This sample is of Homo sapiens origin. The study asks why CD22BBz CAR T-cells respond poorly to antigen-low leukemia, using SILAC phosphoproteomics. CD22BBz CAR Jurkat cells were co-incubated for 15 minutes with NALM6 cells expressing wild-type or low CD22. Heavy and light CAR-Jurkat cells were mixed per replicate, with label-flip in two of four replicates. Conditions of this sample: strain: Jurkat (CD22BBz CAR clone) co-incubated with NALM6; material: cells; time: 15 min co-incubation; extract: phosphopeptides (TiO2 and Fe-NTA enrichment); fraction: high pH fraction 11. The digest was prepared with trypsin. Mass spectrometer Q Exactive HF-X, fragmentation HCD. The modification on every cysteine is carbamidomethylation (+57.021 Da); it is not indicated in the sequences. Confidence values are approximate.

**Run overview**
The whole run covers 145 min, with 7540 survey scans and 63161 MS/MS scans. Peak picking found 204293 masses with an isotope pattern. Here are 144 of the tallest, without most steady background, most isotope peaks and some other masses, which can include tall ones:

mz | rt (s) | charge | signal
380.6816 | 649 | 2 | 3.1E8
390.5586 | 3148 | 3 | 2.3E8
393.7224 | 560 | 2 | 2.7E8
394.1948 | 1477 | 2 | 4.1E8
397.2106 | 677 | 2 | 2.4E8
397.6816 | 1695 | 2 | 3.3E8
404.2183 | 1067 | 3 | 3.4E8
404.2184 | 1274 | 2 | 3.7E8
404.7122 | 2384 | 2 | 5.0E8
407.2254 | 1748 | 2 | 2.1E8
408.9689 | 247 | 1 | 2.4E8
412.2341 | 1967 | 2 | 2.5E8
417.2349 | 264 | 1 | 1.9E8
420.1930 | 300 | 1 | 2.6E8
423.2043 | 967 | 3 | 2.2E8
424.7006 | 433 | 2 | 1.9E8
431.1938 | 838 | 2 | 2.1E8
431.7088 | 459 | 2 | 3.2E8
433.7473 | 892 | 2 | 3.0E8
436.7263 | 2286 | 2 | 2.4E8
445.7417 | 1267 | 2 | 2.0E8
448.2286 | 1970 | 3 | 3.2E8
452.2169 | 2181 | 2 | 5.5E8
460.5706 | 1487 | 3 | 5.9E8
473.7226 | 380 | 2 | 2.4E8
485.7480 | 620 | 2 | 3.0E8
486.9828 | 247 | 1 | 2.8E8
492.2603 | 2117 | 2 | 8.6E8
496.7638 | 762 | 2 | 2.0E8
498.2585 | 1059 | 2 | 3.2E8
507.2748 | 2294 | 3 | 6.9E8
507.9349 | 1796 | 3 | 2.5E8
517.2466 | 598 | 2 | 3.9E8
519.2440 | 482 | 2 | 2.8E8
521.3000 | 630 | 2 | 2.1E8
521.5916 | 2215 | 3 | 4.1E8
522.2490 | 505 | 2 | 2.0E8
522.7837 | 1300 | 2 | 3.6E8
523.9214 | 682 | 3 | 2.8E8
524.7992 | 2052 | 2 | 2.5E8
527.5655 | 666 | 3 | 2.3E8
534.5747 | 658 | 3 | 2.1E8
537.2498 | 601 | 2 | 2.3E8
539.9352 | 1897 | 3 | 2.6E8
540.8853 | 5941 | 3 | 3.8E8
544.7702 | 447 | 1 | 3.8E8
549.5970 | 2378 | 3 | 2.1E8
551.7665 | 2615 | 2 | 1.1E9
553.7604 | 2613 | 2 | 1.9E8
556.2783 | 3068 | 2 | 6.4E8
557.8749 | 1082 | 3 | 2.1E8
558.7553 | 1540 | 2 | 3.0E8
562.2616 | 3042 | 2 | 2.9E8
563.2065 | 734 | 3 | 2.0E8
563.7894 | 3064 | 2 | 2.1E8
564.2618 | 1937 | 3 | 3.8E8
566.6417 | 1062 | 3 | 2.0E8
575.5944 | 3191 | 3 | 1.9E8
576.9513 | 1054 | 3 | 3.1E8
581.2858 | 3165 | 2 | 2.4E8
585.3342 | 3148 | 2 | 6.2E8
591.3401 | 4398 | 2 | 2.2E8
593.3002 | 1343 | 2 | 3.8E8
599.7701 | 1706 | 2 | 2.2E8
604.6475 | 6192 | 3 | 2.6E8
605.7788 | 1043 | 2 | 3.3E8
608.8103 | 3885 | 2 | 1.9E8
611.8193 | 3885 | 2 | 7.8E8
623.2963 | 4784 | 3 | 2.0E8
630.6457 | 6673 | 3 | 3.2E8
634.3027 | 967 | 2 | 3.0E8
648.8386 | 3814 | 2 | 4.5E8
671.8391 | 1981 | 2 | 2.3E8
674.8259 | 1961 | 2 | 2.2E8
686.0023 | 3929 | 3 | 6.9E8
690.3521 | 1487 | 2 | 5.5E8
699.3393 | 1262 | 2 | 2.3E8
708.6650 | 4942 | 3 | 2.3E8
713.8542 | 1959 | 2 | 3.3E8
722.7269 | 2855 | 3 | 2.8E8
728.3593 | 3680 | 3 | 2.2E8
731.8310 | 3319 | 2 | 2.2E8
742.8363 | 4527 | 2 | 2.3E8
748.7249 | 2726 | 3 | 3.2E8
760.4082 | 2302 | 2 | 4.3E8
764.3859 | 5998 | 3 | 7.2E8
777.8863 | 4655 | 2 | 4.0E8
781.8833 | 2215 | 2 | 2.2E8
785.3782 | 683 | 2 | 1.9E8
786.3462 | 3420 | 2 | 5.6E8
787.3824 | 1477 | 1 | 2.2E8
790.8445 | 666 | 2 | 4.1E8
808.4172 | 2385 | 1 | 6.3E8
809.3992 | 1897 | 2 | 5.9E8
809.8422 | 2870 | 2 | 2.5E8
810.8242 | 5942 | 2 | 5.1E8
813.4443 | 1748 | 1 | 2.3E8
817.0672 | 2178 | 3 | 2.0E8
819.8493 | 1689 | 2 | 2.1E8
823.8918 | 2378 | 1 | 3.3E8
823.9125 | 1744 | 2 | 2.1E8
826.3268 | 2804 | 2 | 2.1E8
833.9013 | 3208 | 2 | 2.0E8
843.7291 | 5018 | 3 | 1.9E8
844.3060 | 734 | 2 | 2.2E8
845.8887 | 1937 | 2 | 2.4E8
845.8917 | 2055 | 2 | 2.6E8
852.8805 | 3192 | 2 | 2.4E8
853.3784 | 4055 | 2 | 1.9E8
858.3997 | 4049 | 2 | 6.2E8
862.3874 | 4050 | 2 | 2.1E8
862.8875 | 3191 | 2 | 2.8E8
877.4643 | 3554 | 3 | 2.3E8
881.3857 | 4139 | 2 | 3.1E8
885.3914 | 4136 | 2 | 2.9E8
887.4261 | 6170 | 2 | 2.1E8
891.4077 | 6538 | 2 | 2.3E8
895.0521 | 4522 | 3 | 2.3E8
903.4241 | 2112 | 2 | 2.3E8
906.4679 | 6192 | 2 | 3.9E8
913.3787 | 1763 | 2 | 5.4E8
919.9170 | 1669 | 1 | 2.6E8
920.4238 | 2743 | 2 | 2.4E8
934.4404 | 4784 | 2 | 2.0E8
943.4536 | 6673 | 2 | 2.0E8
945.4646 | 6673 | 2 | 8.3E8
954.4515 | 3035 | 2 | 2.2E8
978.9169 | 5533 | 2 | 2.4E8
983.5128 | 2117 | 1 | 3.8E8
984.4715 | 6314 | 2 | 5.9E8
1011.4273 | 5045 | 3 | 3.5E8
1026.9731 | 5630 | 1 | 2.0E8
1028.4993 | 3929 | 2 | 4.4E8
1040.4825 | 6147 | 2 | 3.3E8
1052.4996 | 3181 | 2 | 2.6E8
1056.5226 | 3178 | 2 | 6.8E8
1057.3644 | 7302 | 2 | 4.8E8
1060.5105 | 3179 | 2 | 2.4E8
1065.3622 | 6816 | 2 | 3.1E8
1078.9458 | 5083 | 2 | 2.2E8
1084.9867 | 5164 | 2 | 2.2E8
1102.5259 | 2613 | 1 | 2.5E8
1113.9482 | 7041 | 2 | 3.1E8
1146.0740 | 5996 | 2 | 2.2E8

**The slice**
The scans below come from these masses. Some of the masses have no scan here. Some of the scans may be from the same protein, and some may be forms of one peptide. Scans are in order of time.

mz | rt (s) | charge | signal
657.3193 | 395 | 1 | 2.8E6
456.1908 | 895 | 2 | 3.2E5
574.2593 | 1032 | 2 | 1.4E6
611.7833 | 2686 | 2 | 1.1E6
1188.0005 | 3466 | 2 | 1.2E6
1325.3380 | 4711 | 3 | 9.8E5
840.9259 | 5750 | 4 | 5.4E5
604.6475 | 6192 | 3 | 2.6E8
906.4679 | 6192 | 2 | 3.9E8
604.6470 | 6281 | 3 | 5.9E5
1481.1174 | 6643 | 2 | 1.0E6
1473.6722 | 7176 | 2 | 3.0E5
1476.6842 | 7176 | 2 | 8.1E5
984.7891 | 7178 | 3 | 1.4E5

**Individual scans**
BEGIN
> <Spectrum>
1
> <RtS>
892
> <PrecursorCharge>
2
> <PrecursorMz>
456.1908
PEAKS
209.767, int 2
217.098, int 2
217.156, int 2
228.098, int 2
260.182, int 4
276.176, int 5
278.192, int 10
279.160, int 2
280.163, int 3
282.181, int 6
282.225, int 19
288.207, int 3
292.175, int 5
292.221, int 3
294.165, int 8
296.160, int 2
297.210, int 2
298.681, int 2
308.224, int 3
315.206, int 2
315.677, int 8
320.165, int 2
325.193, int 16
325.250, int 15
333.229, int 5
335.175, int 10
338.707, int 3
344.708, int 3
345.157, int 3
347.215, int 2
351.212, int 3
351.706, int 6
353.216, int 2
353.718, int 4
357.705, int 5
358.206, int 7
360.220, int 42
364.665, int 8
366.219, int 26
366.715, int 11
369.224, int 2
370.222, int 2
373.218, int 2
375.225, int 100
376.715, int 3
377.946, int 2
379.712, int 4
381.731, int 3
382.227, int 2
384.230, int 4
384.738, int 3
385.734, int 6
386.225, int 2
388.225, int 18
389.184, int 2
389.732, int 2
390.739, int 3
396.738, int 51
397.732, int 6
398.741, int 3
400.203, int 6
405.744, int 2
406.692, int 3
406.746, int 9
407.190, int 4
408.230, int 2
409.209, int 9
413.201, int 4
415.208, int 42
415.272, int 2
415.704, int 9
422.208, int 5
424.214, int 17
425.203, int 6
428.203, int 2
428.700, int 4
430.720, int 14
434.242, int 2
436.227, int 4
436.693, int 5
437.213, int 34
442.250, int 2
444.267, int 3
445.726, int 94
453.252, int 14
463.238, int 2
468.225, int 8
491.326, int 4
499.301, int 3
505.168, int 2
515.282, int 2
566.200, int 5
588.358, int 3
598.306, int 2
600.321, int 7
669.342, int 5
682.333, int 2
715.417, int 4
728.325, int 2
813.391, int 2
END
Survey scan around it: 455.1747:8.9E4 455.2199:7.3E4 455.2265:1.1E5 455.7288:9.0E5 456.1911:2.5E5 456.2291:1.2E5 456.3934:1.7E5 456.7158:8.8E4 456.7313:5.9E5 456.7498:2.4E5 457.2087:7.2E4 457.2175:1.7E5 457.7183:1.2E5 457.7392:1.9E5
Annotation: 325.193 y3, 335.175 y6-H3PO4++, 436.227 y4-NH3, 453.252 y4, 600.321 y5, 669.342 y6-H3PO4
Possible identities:
1. GSS[+79.9663]FQSGR[+6.0201]: weak
Protein: Exocyst complex component 2 (EXOC2, Q96KP1), if the peptide is right

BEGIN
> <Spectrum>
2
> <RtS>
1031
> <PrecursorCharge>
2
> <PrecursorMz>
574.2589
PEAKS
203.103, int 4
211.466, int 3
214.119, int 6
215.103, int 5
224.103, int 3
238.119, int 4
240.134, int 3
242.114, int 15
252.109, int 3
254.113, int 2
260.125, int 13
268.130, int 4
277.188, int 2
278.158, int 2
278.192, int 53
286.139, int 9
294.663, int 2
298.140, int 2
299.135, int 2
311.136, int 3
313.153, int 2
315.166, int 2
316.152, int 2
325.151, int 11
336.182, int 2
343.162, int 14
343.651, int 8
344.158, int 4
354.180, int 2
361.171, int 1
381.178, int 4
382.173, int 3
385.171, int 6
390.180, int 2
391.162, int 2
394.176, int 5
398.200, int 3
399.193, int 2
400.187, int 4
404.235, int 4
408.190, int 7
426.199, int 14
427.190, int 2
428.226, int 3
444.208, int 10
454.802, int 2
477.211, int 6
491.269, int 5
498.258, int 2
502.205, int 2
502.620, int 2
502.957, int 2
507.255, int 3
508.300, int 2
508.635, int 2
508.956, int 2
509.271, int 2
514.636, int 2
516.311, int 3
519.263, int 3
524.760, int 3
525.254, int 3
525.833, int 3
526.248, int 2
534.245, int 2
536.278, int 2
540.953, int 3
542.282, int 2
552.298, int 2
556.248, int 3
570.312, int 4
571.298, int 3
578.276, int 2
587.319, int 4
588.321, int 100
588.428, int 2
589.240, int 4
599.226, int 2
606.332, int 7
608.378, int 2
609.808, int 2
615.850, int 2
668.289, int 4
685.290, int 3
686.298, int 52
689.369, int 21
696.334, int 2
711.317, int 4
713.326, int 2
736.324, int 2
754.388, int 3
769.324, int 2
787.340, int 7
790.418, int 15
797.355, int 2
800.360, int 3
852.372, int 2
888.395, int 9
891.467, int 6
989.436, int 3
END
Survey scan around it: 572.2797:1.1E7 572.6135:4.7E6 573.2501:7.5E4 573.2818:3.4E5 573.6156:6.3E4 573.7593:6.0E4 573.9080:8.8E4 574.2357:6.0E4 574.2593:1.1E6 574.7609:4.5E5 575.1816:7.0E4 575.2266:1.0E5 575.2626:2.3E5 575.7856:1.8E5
Annotation: 203.103 internal TT, 242.114 b3-H2O, 260.125 b3, 268.130 internal TPS-H2O, 278.192 y2, 286.139 internal TPS, 294.663 y6-H3PO4++, 343.162 b4-H2O, 343.651 y6++, 361.171 b4, 385.171 y7-H2O++, 394.176 y7++, 404.235 y4-H3PO4, 444.208 b5-H2O, 491.269 y5-H3PO4, 502.205 y4, 588.321 y6-H3PO4, 589.240 y5, 668.289 y6-H2O, 686.298 y6, 689.369 y7-H3PO4, 769.324 y7-H2O, 787.340 y7, 790.418 y8-H3PO4, 888.395 y8, 891.467 y9-H3PO4, 989.436 y9
Possible identities:
1. SATTTPSGS[+79.9663]PR[+6.0201]: very strong
Protein: AP2-associated protein kinase 1 (AAK1, Q2M2I8)

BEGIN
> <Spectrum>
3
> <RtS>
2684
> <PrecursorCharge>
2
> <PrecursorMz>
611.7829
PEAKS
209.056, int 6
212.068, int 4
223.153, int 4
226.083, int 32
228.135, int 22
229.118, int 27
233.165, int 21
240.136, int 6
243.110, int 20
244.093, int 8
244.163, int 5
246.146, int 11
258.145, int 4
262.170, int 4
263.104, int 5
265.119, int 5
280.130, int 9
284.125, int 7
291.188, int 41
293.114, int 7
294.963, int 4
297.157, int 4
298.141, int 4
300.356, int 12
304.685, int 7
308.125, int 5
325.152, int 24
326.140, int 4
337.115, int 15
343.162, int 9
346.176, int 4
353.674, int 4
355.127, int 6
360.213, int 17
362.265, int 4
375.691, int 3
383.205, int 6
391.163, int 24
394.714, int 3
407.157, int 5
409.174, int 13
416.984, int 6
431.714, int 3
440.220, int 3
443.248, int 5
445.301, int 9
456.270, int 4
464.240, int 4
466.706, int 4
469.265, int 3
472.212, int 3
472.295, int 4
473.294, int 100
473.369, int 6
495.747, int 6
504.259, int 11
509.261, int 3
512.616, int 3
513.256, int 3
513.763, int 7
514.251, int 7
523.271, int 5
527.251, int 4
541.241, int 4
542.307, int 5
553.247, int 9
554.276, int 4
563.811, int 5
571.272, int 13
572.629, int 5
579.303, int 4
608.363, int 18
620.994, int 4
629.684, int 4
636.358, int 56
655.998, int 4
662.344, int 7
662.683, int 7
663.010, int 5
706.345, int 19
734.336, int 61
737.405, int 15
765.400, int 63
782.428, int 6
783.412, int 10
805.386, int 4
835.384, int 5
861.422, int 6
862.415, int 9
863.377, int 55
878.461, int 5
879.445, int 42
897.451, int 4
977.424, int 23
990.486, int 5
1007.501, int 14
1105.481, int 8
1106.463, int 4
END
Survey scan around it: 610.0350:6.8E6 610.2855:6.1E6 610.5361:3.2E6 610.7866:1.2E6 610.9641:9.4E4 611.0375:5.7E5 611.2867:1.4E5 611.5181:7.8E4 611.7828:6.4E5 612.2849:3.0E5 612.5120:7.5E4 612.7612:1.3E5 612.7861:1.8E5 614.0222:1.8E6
Annotation: 226.083 internal EN-H2O, 228.135 y2-H2O, 229.118 y2-NH3, 243.110 internal NQ, 244.093 internal EN, 246.146 y2, 265.119 internal YE-CO, 291.188 b2, 293.114 internal YE, 343.162 y3-NH3, 360.213 b3-H3PO4, 383.205 b6-H3PO4++, 407.157 internal YEN, 473.294 b4-H3PO4, 504.259 b8-H3PO4++, 553.247 b8++, 571.272 b4, 636.358 b5-H3PO4, 706.345 a5, 734.336 b5, 765.400 b6-H3PO4, 835.384 a6, 863.377 b6, 879.445 b7-H3PO4, 977.424 b7, 1007.501 b8-H3PO4, 1105.481 b8
Possible identities:
1. R[+6.0201]QS[+79.9663]LYENQV: very strong
Protein: Uncharacterized protein KIAA1671 (KIAA1671, Q9BY89)

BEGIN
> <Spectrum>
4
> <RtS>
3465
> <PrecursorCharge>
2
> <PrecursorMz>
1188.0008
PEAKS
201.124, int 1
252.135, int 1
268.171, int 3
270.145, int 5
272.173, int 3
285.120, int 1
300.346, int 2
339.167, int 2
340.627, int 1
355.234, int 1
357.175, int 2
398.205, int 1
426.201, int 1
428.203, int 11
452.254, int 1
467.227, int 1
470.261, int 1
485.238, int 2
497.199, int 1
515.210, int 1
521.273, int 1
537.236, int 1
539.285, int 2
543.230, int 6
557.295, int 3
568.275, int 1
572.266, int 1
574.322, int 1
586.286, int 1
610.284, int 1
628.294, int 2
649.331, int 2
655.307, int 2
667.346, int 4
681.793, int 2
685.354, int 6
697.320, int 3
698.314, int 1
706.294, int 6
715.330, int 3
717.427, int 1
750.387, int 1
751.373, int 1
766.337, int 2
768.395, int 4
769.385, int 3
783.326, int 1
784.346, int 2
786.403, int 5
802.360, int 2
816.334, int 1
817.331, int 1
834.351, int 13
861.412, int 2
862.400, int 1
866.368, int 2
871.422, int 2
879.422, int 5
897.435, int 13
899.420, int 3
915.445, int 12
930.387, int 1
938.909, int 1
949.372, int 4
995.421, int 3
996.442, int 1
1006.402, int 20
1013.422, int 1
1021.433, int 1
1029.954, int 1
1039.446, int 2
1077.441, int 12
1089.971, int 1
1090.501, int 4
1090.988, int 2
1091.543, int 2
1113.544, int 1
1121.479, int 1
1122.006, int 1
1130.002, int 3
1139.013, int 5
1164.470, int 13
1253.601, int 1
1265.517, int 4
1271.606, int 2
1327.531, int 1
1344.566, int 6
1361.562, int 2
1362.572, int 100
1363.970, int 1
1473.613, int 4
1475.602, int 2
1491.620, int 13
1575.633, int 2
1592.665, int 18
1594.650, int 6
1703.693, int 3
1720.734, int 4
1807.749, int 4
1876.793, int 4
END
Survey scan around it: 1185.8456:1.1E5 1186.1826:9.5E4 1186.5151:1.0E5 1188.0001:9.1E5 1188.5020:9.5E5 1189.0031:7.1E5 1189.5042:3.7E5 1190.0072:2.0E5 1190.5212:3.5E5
Annotation: 201.124 b2, 268.171 y2, 270.145 b3-H3PO4, 357.175 internal PTSA, 428.203 y3, 470.261 b5-H3PO4, 543.230 y4, 557.295 b6-H3PO4, 681.793 y12++, 685.354 b7-H3PO4, 706.294 y5, 783.326 b7, 786.403 b8-H3PO4, 816.334 y6-H2O, 817.331 y6-NH3, 834.351 y6, 866.368 b8-H2O, 915.445 b9-H3PO4, 949.372 y7, 995.421 b9-H2O, 1006.402 y8, 1013.422 b9, 1077.441 y9, 1113.544 b11-H3PO4, 1139.013 parent-H3PO4++, 1164.470 y10, 1265.517 y11, 1271.606 b13-H3PO4, 1344.566 y12-H2O, 1362.572 y12, 1473.613 y13-H2O, 1491.620 y13, 1575.633 y14-NH3, 1592.665 y14, 1703.693 y15-NH3, 1720.734 y15, 1807.749 y16, 1876.793 y17-H2O
Possible identities:
1. LSS[+79.9663]LSSQTEPTSAGDQYDCSR[+6.0201]: moderate
2. LSSLS[+79.9663]SQTEPTSAGDQYDCSR[+6.0201]: very weak
Protein: Uncharacterized protein KIAA1671 (KIAA1671, Q9BY89)

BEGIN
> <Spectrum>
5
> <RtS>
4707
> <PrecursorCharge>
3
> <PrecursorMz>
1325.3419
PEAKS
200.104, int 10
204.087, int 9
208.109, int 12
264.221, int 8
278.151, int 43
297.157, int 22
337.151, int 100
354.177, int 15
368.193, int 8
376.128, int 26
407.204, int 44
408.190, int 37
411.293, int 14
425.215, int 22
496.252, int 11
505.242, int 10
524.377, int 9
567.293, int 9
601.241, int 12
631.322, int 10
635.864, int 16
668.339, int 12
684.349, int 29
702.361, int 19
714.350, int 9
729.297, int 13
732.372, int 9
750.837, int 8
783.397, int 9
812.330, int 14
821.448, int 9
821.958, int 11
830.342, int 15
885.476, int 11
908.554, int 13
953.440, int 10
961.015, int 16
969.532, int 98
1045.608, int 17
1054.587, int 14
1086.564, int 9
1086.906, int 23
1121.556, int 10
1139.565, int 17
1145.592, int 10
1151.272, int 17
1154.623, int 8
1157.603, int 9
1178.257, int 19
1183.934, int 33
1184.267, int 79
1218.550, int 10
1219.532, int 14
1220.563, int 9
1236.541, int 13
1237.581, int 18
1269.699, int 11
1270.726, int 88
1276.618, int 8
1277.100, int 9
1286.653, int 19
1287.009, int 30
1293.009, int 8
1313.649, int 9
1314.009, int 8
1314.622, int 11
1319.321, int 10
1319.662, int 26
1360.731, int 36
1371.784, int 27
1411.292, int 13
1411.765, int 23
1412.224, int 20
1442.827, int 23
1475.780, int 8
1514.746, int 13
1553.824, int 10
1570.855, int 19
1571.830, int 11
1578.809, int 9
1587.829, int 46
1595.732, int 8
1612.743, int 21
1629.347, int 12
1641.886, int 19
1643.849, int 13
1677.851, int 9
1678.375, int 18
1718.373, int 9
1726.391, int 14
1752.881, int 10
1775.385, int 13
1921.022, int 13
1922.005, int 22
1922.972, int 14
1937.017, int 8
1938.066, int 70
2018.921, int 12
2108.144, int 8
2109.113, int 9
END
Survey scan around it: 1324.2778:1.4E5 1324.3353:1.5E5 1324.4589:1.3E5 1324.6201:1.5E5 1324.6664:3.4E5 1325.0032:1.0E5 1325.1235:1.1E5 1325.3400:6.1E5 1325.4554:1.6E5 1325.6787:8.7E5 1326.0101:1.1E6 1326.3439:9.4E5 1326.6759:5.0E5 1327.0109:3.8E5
Annotation: 200.104 internal QA, 208.109 b2-H2O, 264.221 y2, 297.157 internal PQA, 337.151 b3-NH3, 354.177 b3, 368.193 internal PAQA, 376.128 internal PPT[+79.9663], 407.204 b4-H2O, 408.190 b4-NH3, 411.293 y3, 425.215 b4, 496.252 internal PAQAQ, 505.242 b5-NH3, 524.377 y4, 567.293 internal PAQAQA, 601.241 internal PPT[+79.9663]PQ, 635.864 y10++, 702.361 b7-H3PO4, 729.297 internal PPT[+79.9663]PQQ, 821.448 y14++, 885.476 y15++, 908.554 y7, 961.015 y17-NH3++, 969.532 y17++, 1045.608 y8, 1054.587 y19++, 1236.541 b11-H2O, 1270.726 y10, 1319.321 parent-H2O+++, 1319.662 parent-NH3+++, 1360.731 y25++, 1371.784 y11, 1442.827 y12, 1553.824 y13-NH3, 1570.855 y13, 1578.809 y29-H2O++, 1587.829 y29++, 1629.347 y30-H3PO4++, 1641.886 y14, 1677.851 y31-H3PO4++, 1718.373 y31-NH3++, 1726.391 y32-H3PO4++, 1775.385 y32++, 1921.022 y17-NH3, 1938.066 y17, 2018.921 b19-H2O, 2108.144 y19
Possible identities:
1. QPQAPPT[+79.9663]PQQTPSTQAQGLPAQAQATPQHQQQLFLK[+4.0251]: strong
Protein: AP2-associated protein kinase 1 (AAK1, Q2M2I8)

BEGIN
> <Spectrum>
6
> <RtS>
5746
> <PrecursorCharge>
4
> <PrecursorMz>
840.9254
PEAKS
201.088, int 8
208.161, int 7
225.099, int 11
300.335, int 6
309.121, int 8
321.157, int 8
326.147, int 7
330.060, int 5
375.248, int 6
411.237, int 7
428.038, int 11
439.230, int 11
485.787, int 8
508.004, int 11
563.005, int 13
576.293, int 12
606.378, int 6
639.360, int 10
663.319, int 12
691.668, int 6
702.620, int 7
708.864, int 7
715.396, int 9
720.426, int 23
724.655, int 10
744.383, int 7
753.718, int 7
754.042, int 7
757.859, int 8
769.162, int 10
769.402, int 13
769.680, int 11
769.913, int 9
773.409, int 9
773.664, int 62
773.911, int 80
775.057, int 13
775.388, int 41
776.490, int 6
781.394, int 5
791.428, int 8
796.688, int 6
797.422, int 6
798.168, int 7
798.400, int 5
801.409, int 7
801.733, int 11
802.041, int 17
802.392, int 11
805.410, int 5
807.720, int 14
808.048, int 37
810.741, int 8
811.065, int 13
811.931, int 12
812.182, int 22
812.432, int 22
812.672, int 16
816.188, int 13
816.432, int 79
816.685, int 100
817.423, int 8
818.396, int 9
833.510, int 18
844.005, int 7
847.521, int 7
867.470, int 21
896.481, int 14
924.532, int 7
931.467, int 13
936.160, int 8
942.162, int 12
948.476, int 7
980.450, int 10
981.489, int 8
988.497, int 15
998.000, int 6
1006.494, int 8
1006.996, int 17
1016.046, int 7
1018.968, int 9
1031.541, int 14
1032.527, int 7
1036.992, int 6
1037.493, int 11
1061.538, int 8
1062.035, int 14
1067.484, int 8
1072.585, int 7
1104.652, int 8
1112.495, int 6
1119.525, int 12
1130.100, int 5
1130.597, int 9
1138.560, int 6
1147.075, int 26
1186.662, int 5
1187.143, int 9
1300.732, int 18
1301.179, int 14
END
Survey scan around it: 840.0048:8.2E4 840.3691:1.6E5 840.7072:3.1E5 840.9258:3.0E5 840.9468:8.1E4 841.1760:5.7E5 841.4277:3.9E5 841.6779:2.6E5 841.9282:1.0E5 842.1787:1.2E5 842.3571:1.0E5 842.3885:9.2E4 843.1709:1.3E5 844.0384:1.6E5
Annotation: 309.121 b4-NH3, 326.147 b4, 411.237 a5, 439.230 b5, 485.787 y9-H3PO4++, 576.293 b6, 663.319 b7, 720.426 y7-H3PO4, 810.741 b23+++, 816.432 parent-H3PO4++++, 816.685 parent-H3PO4++++ iso1, 818.396 y7, 833.510 y8-H3PO4, 844.005 y16-H3PO4++, 931.467 y8, 1016.046 y19-H3PO4++, 1031.541 y28+++, 1062.035 b20++, 1072.585 y20-H3PO4++, 1119.525 b11, 1130.100 y21-H3PO4++, 1130.597 y21-H3PO4++ iso1, 1138.560 b22-NH3++, 1147.075 b22++, 1186.662 y22-H3PO4++
Possible identities:
1. GNPGLHSPMLDLDNDTR[+6.0201]PSVLGHLSQTAS[+79.9663]LK[+4.0251]: weak
2. GNPGLHSPMLDLDNDTR[+6.0201]PSVLGHLSQT[+79.9663]ASLK[+4.0251]: very weak
3. GNPGLHSPMLDLDNDTR[+6.0201]PSVLGHLS[+79.9663]QTASLK[+4.0251]: very weak
Protein: Exocyst complex component 2 (EXOC2, Q96KP1)

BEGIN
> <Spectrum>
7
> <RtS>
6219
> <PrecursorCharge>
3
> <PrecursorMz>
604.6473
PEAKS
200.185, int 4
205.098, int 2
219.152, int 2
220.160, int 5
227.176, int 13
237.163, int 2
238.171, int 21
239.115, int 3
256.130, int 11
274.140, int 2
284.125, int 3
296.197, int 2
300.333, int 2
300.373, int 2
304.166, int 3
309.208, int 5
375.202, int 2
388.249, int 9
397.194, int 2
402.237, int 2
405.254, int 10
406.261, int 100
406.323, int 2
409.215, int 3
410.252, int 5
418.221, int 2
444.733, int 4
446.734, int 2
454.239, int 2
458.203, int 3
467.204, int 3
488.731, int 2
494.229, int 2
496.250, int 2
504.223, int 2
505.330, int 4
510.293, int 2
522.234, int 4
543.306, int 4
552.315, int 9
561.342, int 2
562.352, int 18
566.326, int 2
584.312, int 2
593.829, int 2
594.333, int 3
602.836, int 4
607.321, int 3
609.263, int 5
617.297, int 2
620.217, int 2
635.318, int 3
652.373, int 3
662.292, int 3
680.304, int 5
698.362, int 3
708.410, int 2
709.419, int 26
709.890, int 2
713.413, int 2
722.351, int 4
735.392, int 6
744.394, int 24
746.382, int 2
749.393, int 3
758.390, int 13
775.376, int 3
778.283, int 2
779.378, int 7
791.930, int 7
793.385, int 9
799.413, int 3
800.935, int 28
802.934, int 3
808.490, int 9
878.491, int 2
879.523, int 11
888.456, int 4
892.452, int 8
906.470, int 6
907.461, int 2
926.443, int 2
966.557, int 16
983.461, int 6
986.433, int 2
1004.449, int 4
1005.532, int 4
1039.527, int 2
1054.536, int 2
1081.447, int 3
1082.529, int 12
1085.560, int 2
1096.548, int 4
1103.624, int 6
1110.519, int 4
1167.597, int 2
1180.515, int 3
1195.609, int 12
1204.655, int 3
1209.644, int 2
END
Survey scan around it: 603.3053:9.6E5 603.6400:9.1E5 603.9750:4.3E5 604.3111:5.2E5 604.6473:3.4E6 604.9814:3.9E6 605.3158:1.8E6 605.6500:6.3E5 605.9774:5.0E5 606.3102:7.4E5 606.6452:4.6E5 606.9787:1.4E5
Annotation: 205.098 internal FG, 220.160 y2-H2O, 227.176 b2, 238.171 y2, 239.115 internal TH, 256.130 internal PAS, 296.197 b3-H3PO4, 304.166 internal VFG, 309.208 y3, 375.202 internal AVFG, 388.249 y4-H2O, 406.261 y4, 418.221 b8-H3PO4++, 458.203 b8-H2O++, 505.330 y5, 510.293 b5-H3PO4, 543.306 y11-H2O++, 552.315 y11++, 562.352 y6, 593.829 y12-H2O++, 594.333 y12-H2O++ iso1, 602.836 y12++, 652.373 y13++, 709.419 y7, 709.890 y14++, 744.394 y15-H3PO4++, 793.385 y15++, 800.935 y16-H3PO4++, 808.490 y8, 879.523 y9, 906.470 b9-H3PO4, 966.557 y10, 986.433 b9-H2O, 1004.449 b9, 1005.532 b10-H3PO4, 1103.624 y11, 1204.655 y12
Possible identities:
1. ILS[+79.9663]DVTHSAVFGVPASK[+4.0251]: very strong
Protein: AP2-associated protein kinase 1 (AAK1, Q2M2I8)

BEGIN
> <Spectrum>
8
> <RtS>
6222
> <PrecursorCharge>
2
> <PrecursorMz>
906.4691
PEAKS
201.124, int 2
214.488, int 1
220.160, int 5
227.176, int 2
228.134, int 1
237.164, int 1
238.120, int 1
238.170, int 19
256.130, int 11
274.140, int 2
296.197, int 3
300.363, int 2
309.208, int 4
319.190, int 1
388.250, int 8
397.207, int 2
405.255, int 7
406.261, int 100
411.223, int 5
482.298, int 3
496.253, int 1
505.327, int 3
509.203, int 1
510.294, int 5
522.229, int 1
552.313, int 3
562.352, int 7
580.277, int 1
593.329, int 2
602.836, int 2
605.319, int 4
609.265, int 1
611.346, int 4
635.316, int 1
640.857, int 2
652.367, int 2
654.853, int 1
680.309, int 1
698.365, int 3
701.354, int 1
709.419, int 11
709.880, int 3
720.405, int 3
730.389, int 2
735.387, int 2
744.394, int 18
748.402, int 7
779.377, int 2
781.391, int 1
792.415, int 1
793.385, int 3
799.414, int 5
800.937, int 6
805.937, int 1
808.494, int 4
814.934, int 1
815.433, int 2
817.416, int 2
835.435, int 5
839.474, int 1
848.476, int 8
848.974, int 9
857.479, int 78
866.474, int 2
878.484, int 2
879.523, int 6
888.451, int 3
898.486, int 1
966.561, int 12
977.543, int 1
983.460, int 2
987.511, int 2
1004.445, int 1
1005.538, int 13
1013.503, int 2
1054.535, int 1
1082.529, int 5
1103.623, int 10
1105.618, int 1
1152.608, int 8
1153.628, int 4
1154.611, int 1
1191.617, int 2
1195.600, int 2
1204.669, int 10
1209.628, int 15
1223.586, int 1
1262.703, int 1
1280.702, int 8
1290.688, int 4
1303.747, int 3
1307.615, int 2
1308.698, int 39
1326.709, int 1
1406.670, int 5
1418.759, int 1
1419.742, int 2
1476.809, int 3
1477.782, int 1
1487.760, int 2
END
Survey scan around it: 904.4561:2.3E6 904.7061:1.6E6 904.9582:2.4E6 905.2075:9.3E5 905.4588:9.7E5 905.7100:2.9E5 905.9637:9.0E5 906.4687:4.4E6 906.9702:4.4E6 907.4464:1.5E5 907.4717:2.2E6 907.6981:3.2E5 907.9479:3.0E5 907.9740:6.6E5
The same neutral mass as scan 7, at another charge and at about the same time. Recurring here: scan 7's y10, y11, y11++, y12, y12++, y13++, y14++ and y15++.
Annotation: 201.124 internal VT, 220.160 y2-H2O, 227.176 b2, 238.120 internal PAS-H2O, 238.170 y2, 256.130 internal PAS, 296.197 b3-H3PO4, 309.208 y3, 388.250 y4-H2O, 406.261 y4, 411.223 b4-H3PO4, 505.327 y5, 509.203 b4, 510.294 b5-H3PO4, 552.313 y11++, 562.352 y6, 602.836 y12++, 605.319 b12-H3PO4++, 611.346 b6-H3PO4, 652.367 y13++, 654.853 b13-H3PO4++, 709.419 y7, 709.880 y14++, 744.394 y15-H3PO4++, 748.402 b7-H3PO4, 793.385 y15++, 800.937 y16-H3PO4++, 808.494 y8, 835.435 b8-H3PO4, 857.479 parent-H3PO4++, 879.523 y9, 966.561 y10, 1004.445 b9, 1005.538 b10-H3PO4, 1103.623 y11, 1152.608 b11-H3PO4, 1204.669 y12, 1209.628 b12-H3PO4, 1303.747 y13, 1307.615 b12, 1308.698 b13-H3PO4, 1406.670 b13, 1418.759 y14, 1476.809 b15-H3PO4, 1487.760 y15-H3PO4
Possible identities:
1. ILS[+79.9663]DVTHSAVFGVPASK[+4.0251]: very strong
Protein: AP2-associated protein kinase 1 (AAK1, Q2M2I8)

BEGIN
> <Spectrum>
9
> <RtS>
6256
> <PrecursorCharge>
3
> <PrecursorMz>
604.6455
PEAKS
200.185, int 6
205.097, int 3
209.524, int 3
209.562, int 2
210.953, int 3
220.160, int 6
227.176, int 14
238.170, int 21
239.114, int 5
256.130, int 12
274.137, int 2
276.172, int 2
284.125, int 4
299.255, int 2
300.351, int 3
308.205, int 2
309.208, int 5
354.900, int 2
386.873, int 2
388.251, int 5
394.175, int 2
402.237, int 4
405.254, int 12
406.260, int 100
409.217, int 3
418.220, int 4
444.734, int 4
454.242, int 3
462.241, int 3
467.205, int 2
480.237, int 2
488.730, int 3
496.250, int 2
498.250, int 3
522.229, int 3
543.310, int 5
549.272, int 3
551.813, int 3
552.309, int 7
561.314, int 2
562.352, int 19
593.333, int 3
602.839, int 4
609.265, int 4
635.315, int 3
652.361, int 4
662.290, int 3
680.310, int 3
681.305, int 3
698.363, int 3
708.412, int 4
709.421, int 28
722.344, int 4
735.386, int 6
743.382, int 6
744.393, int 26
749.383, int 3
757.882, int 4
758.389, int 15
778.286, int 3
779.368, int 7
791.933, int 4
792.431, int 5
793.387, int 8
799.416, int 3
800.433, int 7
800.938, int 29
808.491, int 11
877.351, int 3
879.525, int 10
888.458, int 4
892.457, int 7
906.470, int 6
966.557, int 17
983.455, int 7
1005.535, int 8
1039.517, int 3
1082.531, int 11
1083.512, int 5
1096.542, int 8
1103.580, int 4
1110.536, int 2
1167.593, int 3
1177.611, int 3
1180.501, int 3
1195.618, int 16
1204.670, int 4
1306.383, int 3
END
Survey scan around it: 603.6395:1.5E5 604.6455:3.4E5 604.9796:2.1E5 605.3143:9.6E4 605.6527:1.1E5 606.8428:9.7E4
The same precursor as scan 7. Recurring here: scan 7's y7, y8, y9, y10, y11++, y12, y12++ and y15++.
Annotation: 205.097 internal FG, 220.160 y2-H2O, 227.176 b2, 238.170 y2, 239.114 internal TH, 256.130 internal PAS, 309.208 y3, 388.251 y4-H2O, 394.175 b3, 406.260 y4, 418.220 b8-H3PO4++, 467.205 b8++, 543.310 y11-H2O++, 552.309 y11++, 562.352 y6, 602.839 y12++, 709.421 y7, 744.393 y15-H3PO4++, 793.387 y15++, 800.938 y16-H3PO4++, 808.491 y8, 879.525 y9, 906.470 b9-H3PO4, 966.557 y10, 1005.535 b10-H3PO4, 1204.670 y12
Possible identities:
1. ILS[+79.9663]DVTHSAVFGVPASK[+4.0251]: very strong
Protein: AP2-associated protein kinase 1 (AAK1, Q2M2I8)

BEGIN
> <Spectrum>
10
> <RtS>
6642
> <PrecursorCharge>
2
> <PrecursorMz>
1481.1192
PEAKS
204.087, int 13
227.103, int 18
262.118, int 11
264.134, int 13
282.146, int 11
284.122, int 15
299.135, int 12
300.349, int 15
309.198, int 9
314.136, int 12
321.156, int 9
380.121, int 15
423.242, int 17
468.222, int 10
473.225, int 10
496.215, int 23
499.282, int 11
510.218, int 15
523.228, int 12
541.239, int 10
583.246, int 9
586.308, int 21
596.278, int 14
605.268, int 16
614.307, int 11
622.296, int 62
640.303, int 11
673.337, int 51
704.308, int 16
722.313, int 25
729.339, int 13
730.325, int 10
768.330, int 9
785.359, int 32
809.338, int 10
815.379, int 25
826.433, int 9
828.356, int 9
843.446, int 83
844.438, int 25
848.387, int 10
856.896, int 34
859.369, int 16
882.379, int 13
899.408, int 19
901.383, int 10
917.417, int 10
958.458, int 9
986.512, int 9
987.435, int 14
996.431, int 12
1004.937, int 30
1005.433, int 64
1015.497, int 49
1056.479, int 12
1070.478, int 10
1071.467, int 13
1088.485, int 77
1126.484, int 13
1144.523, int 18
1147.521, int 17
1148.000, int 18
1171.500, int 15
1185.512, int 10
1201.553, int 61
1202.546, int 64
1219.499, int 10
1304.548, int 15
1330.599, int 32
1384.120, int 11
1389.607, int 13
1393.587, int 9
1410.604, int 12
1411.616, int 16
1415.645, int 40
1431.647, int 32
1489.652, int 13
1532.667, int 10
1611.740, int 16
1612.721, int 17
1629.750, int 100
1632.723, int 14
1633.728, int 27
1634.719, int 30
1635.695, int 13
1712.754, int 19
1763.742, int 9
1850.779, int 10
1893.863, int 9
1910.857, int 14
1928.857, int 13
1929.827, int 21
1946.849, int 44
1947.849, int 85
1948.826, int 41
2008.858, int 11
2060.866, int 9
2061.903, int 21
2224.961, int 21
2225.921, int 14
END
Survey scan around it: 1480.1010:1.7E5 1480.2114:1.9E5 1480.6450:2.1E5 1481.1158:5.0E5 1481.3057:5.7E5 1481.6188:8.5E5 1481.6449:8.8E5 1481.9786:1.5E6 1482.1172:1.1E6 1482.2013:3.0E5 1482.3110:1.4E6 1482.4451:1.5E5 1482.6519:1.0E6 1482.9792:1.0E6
Annotation: 299.135 b3-H3PO4, 499.282 y4, 541.239 b5-H3PO4, 614.307 y5, 640.303 b6-H3PO4, 729.339 y6, 917.417 b8-H3PO4, 1070.478 y9-H2O, 1071.467 y9-NH3, 1088.485 y9, 1185.512 y10-NH3, 1202.546 y10, 1489.652 y12, 1633.728 y14, 1634.719 y14 iso1, 1928.857 y17-H2O, 1929.827 y17-NH3, 1946.849 y17, 1947.849 y17 iso1, 2060.866 y18
Possible identities:
1. T[+79.9663]SQQNVYNPSEGSTWNPFDDDNFSK[+4.0251]: moderate
2. TS[+79.9663]QQNVYNPSEGSTWNPFDDDNFSK[+4.0251]: very weak
Protein: AP2-associated protein kinase 1 (AAK1, Q2M2I8)

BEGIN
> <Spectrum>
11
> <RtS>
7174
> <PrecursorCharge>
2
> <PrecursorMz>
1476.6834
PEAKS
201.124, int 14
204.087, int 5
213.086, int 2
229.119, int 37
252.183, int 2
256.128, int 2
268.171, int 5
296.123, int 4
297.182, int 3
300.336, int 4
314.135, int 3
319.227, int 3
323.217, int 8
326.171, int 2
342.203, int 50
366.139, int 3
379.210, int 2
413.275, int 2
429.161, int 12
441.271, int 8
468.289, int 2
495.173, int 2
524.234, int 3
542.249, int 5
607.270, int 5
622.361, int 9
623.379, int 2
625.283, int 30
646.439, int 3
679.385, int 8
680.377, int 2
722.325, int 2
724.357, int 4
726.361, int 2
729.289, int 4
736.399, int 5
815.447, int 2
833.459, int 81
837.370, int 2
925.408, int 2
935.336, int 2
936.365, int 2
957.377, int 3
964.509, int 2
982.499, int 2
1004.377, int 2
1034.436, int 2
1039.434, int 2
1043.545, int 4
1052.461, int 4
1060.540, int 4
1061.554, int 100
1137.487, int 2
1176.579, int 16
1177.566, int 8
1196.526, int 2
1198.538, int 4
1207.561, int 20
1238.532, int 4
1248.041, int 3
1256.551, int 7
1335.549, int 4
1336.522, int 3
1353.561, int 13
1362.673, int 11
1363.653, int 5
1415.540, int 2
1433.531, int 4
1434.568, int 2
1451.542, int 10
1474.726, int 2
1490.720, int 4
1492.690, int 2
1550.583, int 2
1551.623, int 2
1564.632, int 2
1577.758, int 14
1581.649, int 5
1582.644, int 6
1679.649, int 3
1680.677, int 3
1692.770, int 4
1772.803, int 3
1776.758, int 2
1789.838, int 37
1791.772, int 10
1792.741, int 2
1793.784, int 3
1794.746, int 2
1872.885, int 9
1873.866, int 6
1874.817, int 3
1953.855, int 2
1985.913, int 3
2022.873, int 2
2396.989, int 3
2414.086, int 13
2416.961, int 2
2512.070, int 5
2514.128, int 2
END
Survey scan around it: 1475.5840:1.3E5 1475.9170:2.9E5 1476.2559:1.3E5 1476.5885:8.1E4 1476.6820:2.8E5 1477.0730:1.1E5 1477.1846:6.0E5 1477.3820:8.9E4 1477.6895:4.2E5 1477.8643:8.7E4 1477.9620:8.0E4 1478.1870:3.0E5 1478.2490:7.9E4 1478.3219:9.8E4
Annotation: 201.124 a2, 213.086 internal PD, 229.119 b2, 268.171 y2, 296.123 internal PSE-H2O, 314.135 internal PSE, 342.203 b3, 413.275 a4, 429.161 internal PSED, 441.271 b4, 468.289 y4, 542.249 internal PSEDL, 622.361 y6, 679.385 y7, 729.289 internal PDSQWD, 736.399 y8, 815.447 y9-H2O, 833.459 y9, 964.509 y10, 982.499 b9, 1043.545 y11-H2O, 1061.554 y11, 1176.579 y12, 1207.561 y23-H3PO4++, 1248.041 y23-NH3++, 1256.551 y23++, 1362.673 y13, 1490.720 y14, 1577.758 y15, 1692.770 y16, 1772.803 y17-NH3, 1776.758 b15, 1789.838 y17, 1872.885 y18-H3PO4, 2396.989 y22-H2O, 2414.086 y23-H3PO4, 2512.070 y23
Possible identities:
1. DILVPSEDLT[+79.9663]PDSQWDPMPGGPGSLSR[+6.0201]: strong
2. DILVPS[+79.9663]EDLTPDSQWDPMPGGPGSLSR[+6.0201]: very weak
Protein: Amyloid-beta A4 precursor protein-binding family A member 3 (APBA3, O96018)

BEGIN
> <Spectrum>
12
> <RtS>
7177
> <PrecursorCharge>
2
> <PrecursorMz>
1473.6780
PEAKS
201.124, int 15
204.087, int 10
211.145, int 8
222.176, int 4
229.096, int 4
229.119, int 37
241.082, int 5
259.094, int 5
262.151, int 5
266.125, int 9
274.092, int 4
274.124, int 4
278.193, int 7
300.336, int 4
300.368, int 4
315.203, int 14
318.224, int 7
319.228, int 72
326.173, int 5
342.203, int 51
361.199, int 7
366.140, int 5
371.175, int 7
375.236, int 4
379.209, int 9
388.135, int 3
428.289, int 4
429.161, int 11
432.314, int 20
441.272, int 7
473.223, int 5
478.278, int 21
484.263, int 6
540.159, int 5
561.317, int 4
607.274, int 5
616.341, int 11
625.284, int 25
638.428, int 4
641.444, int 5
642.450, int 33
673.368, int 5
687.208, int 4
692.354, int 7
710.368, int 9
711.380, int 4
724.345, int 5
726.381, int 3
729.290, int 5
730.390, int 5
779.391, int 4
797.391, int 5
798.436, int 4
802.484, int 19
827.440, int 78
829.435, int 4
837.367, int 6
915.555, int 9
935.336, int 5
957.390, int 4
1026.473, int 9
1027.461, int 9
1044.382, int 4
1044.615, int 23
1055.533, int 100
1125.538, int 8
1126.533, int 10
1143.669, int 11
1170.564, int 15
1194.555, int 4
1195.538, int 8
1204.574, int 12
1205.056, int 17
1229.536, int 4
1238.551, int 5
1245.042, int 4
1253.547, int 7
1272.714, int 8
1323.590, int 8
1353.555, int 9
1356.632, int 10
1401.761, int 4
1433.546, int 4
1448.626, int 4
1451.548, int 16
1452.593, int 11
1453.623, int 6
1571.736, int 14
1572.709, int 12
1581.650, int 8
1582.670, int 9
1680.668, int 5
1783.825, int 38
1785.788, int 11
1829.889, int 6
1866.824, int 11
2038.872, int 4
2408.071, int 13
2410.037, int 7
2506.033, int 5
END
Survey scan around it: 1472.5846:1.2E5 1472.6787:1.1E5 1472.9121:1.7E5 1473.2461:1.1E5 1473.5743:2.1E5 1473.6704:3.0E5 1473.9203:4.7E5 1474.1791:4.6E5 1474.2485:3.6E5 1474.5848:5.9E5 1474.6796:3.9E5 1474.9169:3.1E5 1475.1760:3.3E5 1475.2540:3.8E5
Relative to scan 11, the neutral mass is about 6.01 Da lighter. The peaks in common include that scan's b2, b3 and b4. Shifted by that mass: scan 11's y6 to 616.341, y7 to 673.368, y8 to 730.390, y9 to 827.440, y11 to 1055.533.
Annotation: 201.124 a2, 229.119 b2, 262.151 y2, 342.203 b3, 375.236 y3, 429.161 internal PSED, 441.272 b4, 616.341 y6, 673.368 y7, 729.290 internal PDSQWD, 730.390 y8, 827.440 y9, 1055.533 y11, 1170.564 y12, 1245.042 y23-NH3++, 1253.547 y23++, 1356.632 y13, 1571.736 y15, 1572.709 b14-H2O, 1783.825 y17, 1866.824 y18-H3PO4, 2408.071 y23-H3PO4, 2410.037 b22-H2O, 2506.033 y23
Possible identities:
1. DILVPSEDLT[+79.9663]PDSQWDPMPGGPGSLSR: moderate
2. DILVPS[+79.9663]EDLTPDSQWDPMPGGPGSLSR: very weak
Protein: Amyloid-beta A4 precursor protein-binding family A member 3 (APBA3, O96018)

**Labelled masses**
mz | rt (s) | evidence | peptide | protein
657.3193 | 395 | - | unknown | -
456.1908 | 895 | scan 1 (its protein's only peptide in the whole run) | GSS[+79.9663]FQSGR[+6.0201] (only a guess) | EXOC2, if the peptide is right (rests on one peptide)
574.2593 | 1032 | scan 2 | SATTTPSGS[+79.9663]PR[+6.0201] | AAK1
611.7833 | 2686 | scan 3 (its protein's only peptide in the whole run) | R[+6.0201]QS[+79.9663]LYENQV | KIAA1671 (rests on one peptide)
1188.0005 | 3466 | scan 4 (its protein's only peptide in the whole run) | LSS[+79.9663]LSSQTEPTSAGDQYDCSR[+6.0201] (site uncertain) | KIAA1671 (rests on one peptide)
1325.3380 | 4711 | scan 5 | QPQAPPT[+79.9663]PQQTPSTQAQGLPAQAQATPQHQQQLFLK[+4.0251] | AAK1
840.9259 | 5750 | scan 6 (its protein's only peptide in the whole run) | GNPGLHSPMLDLDNDTR[+6.0201]PSVLGHLSQTAS[+79.9663]LK[+4.0251] (site uncertain) | EXOC2 (rests on one peptide)
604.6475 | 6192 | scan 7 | ILS[+79.9663]DVTHSAVFGVPASK[+4.0251] | AAK1
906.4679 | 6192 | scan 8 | ILS[+79.9663]DVTHSAVFGVPASK[+4.0251] | AAK1
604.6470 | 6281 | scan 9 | ILS[+79.9663]DVTHSAVFGVPASK[+4.0251] | AAK1
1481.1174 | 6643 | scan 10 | T[+79.9663]SQQNVYNPSEGSTWNPFDDDNFSK[+4.0251] (site uncertain) | AAK1
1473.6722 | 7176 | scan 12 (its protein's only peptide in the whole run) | DILVPSEDLT[+79.9663]PDSQWDPMPGGPGSLSR (site uncertain) | APBA3 (rests on one peptide)
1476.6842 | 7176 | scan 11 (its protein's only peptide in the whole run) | DILVPSEDLT[+79.9663]PDSQWDPMPGGPGSLSR[+6.0201] (site uncertain) | APBA3 (rests on one peptide)
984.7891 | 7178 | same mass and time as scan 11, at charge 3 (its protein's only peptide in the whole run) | DILVPSEDLT[+79.9663]PDSQWDPMPGGPGSLSR[+6.0201] (site uncertain) | APBA3 (rests on one peptide)

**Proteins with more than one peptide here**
- Scans 2, 5, 7, 8, 9 and 10: 4 peptides of AP2-associated protein kinase 1 (AAK1, Q2M2I8). These scans cover residues 435-470, 635-651 and 670-705 of its 961 residues.
- Scans 3 and 4: 2 peptides of Uncharacterized protein KIAA1671 (KIAA1671, Q9BY89). These scans cover residues 1572-1592 and 1798-1806 of its 1806 residues.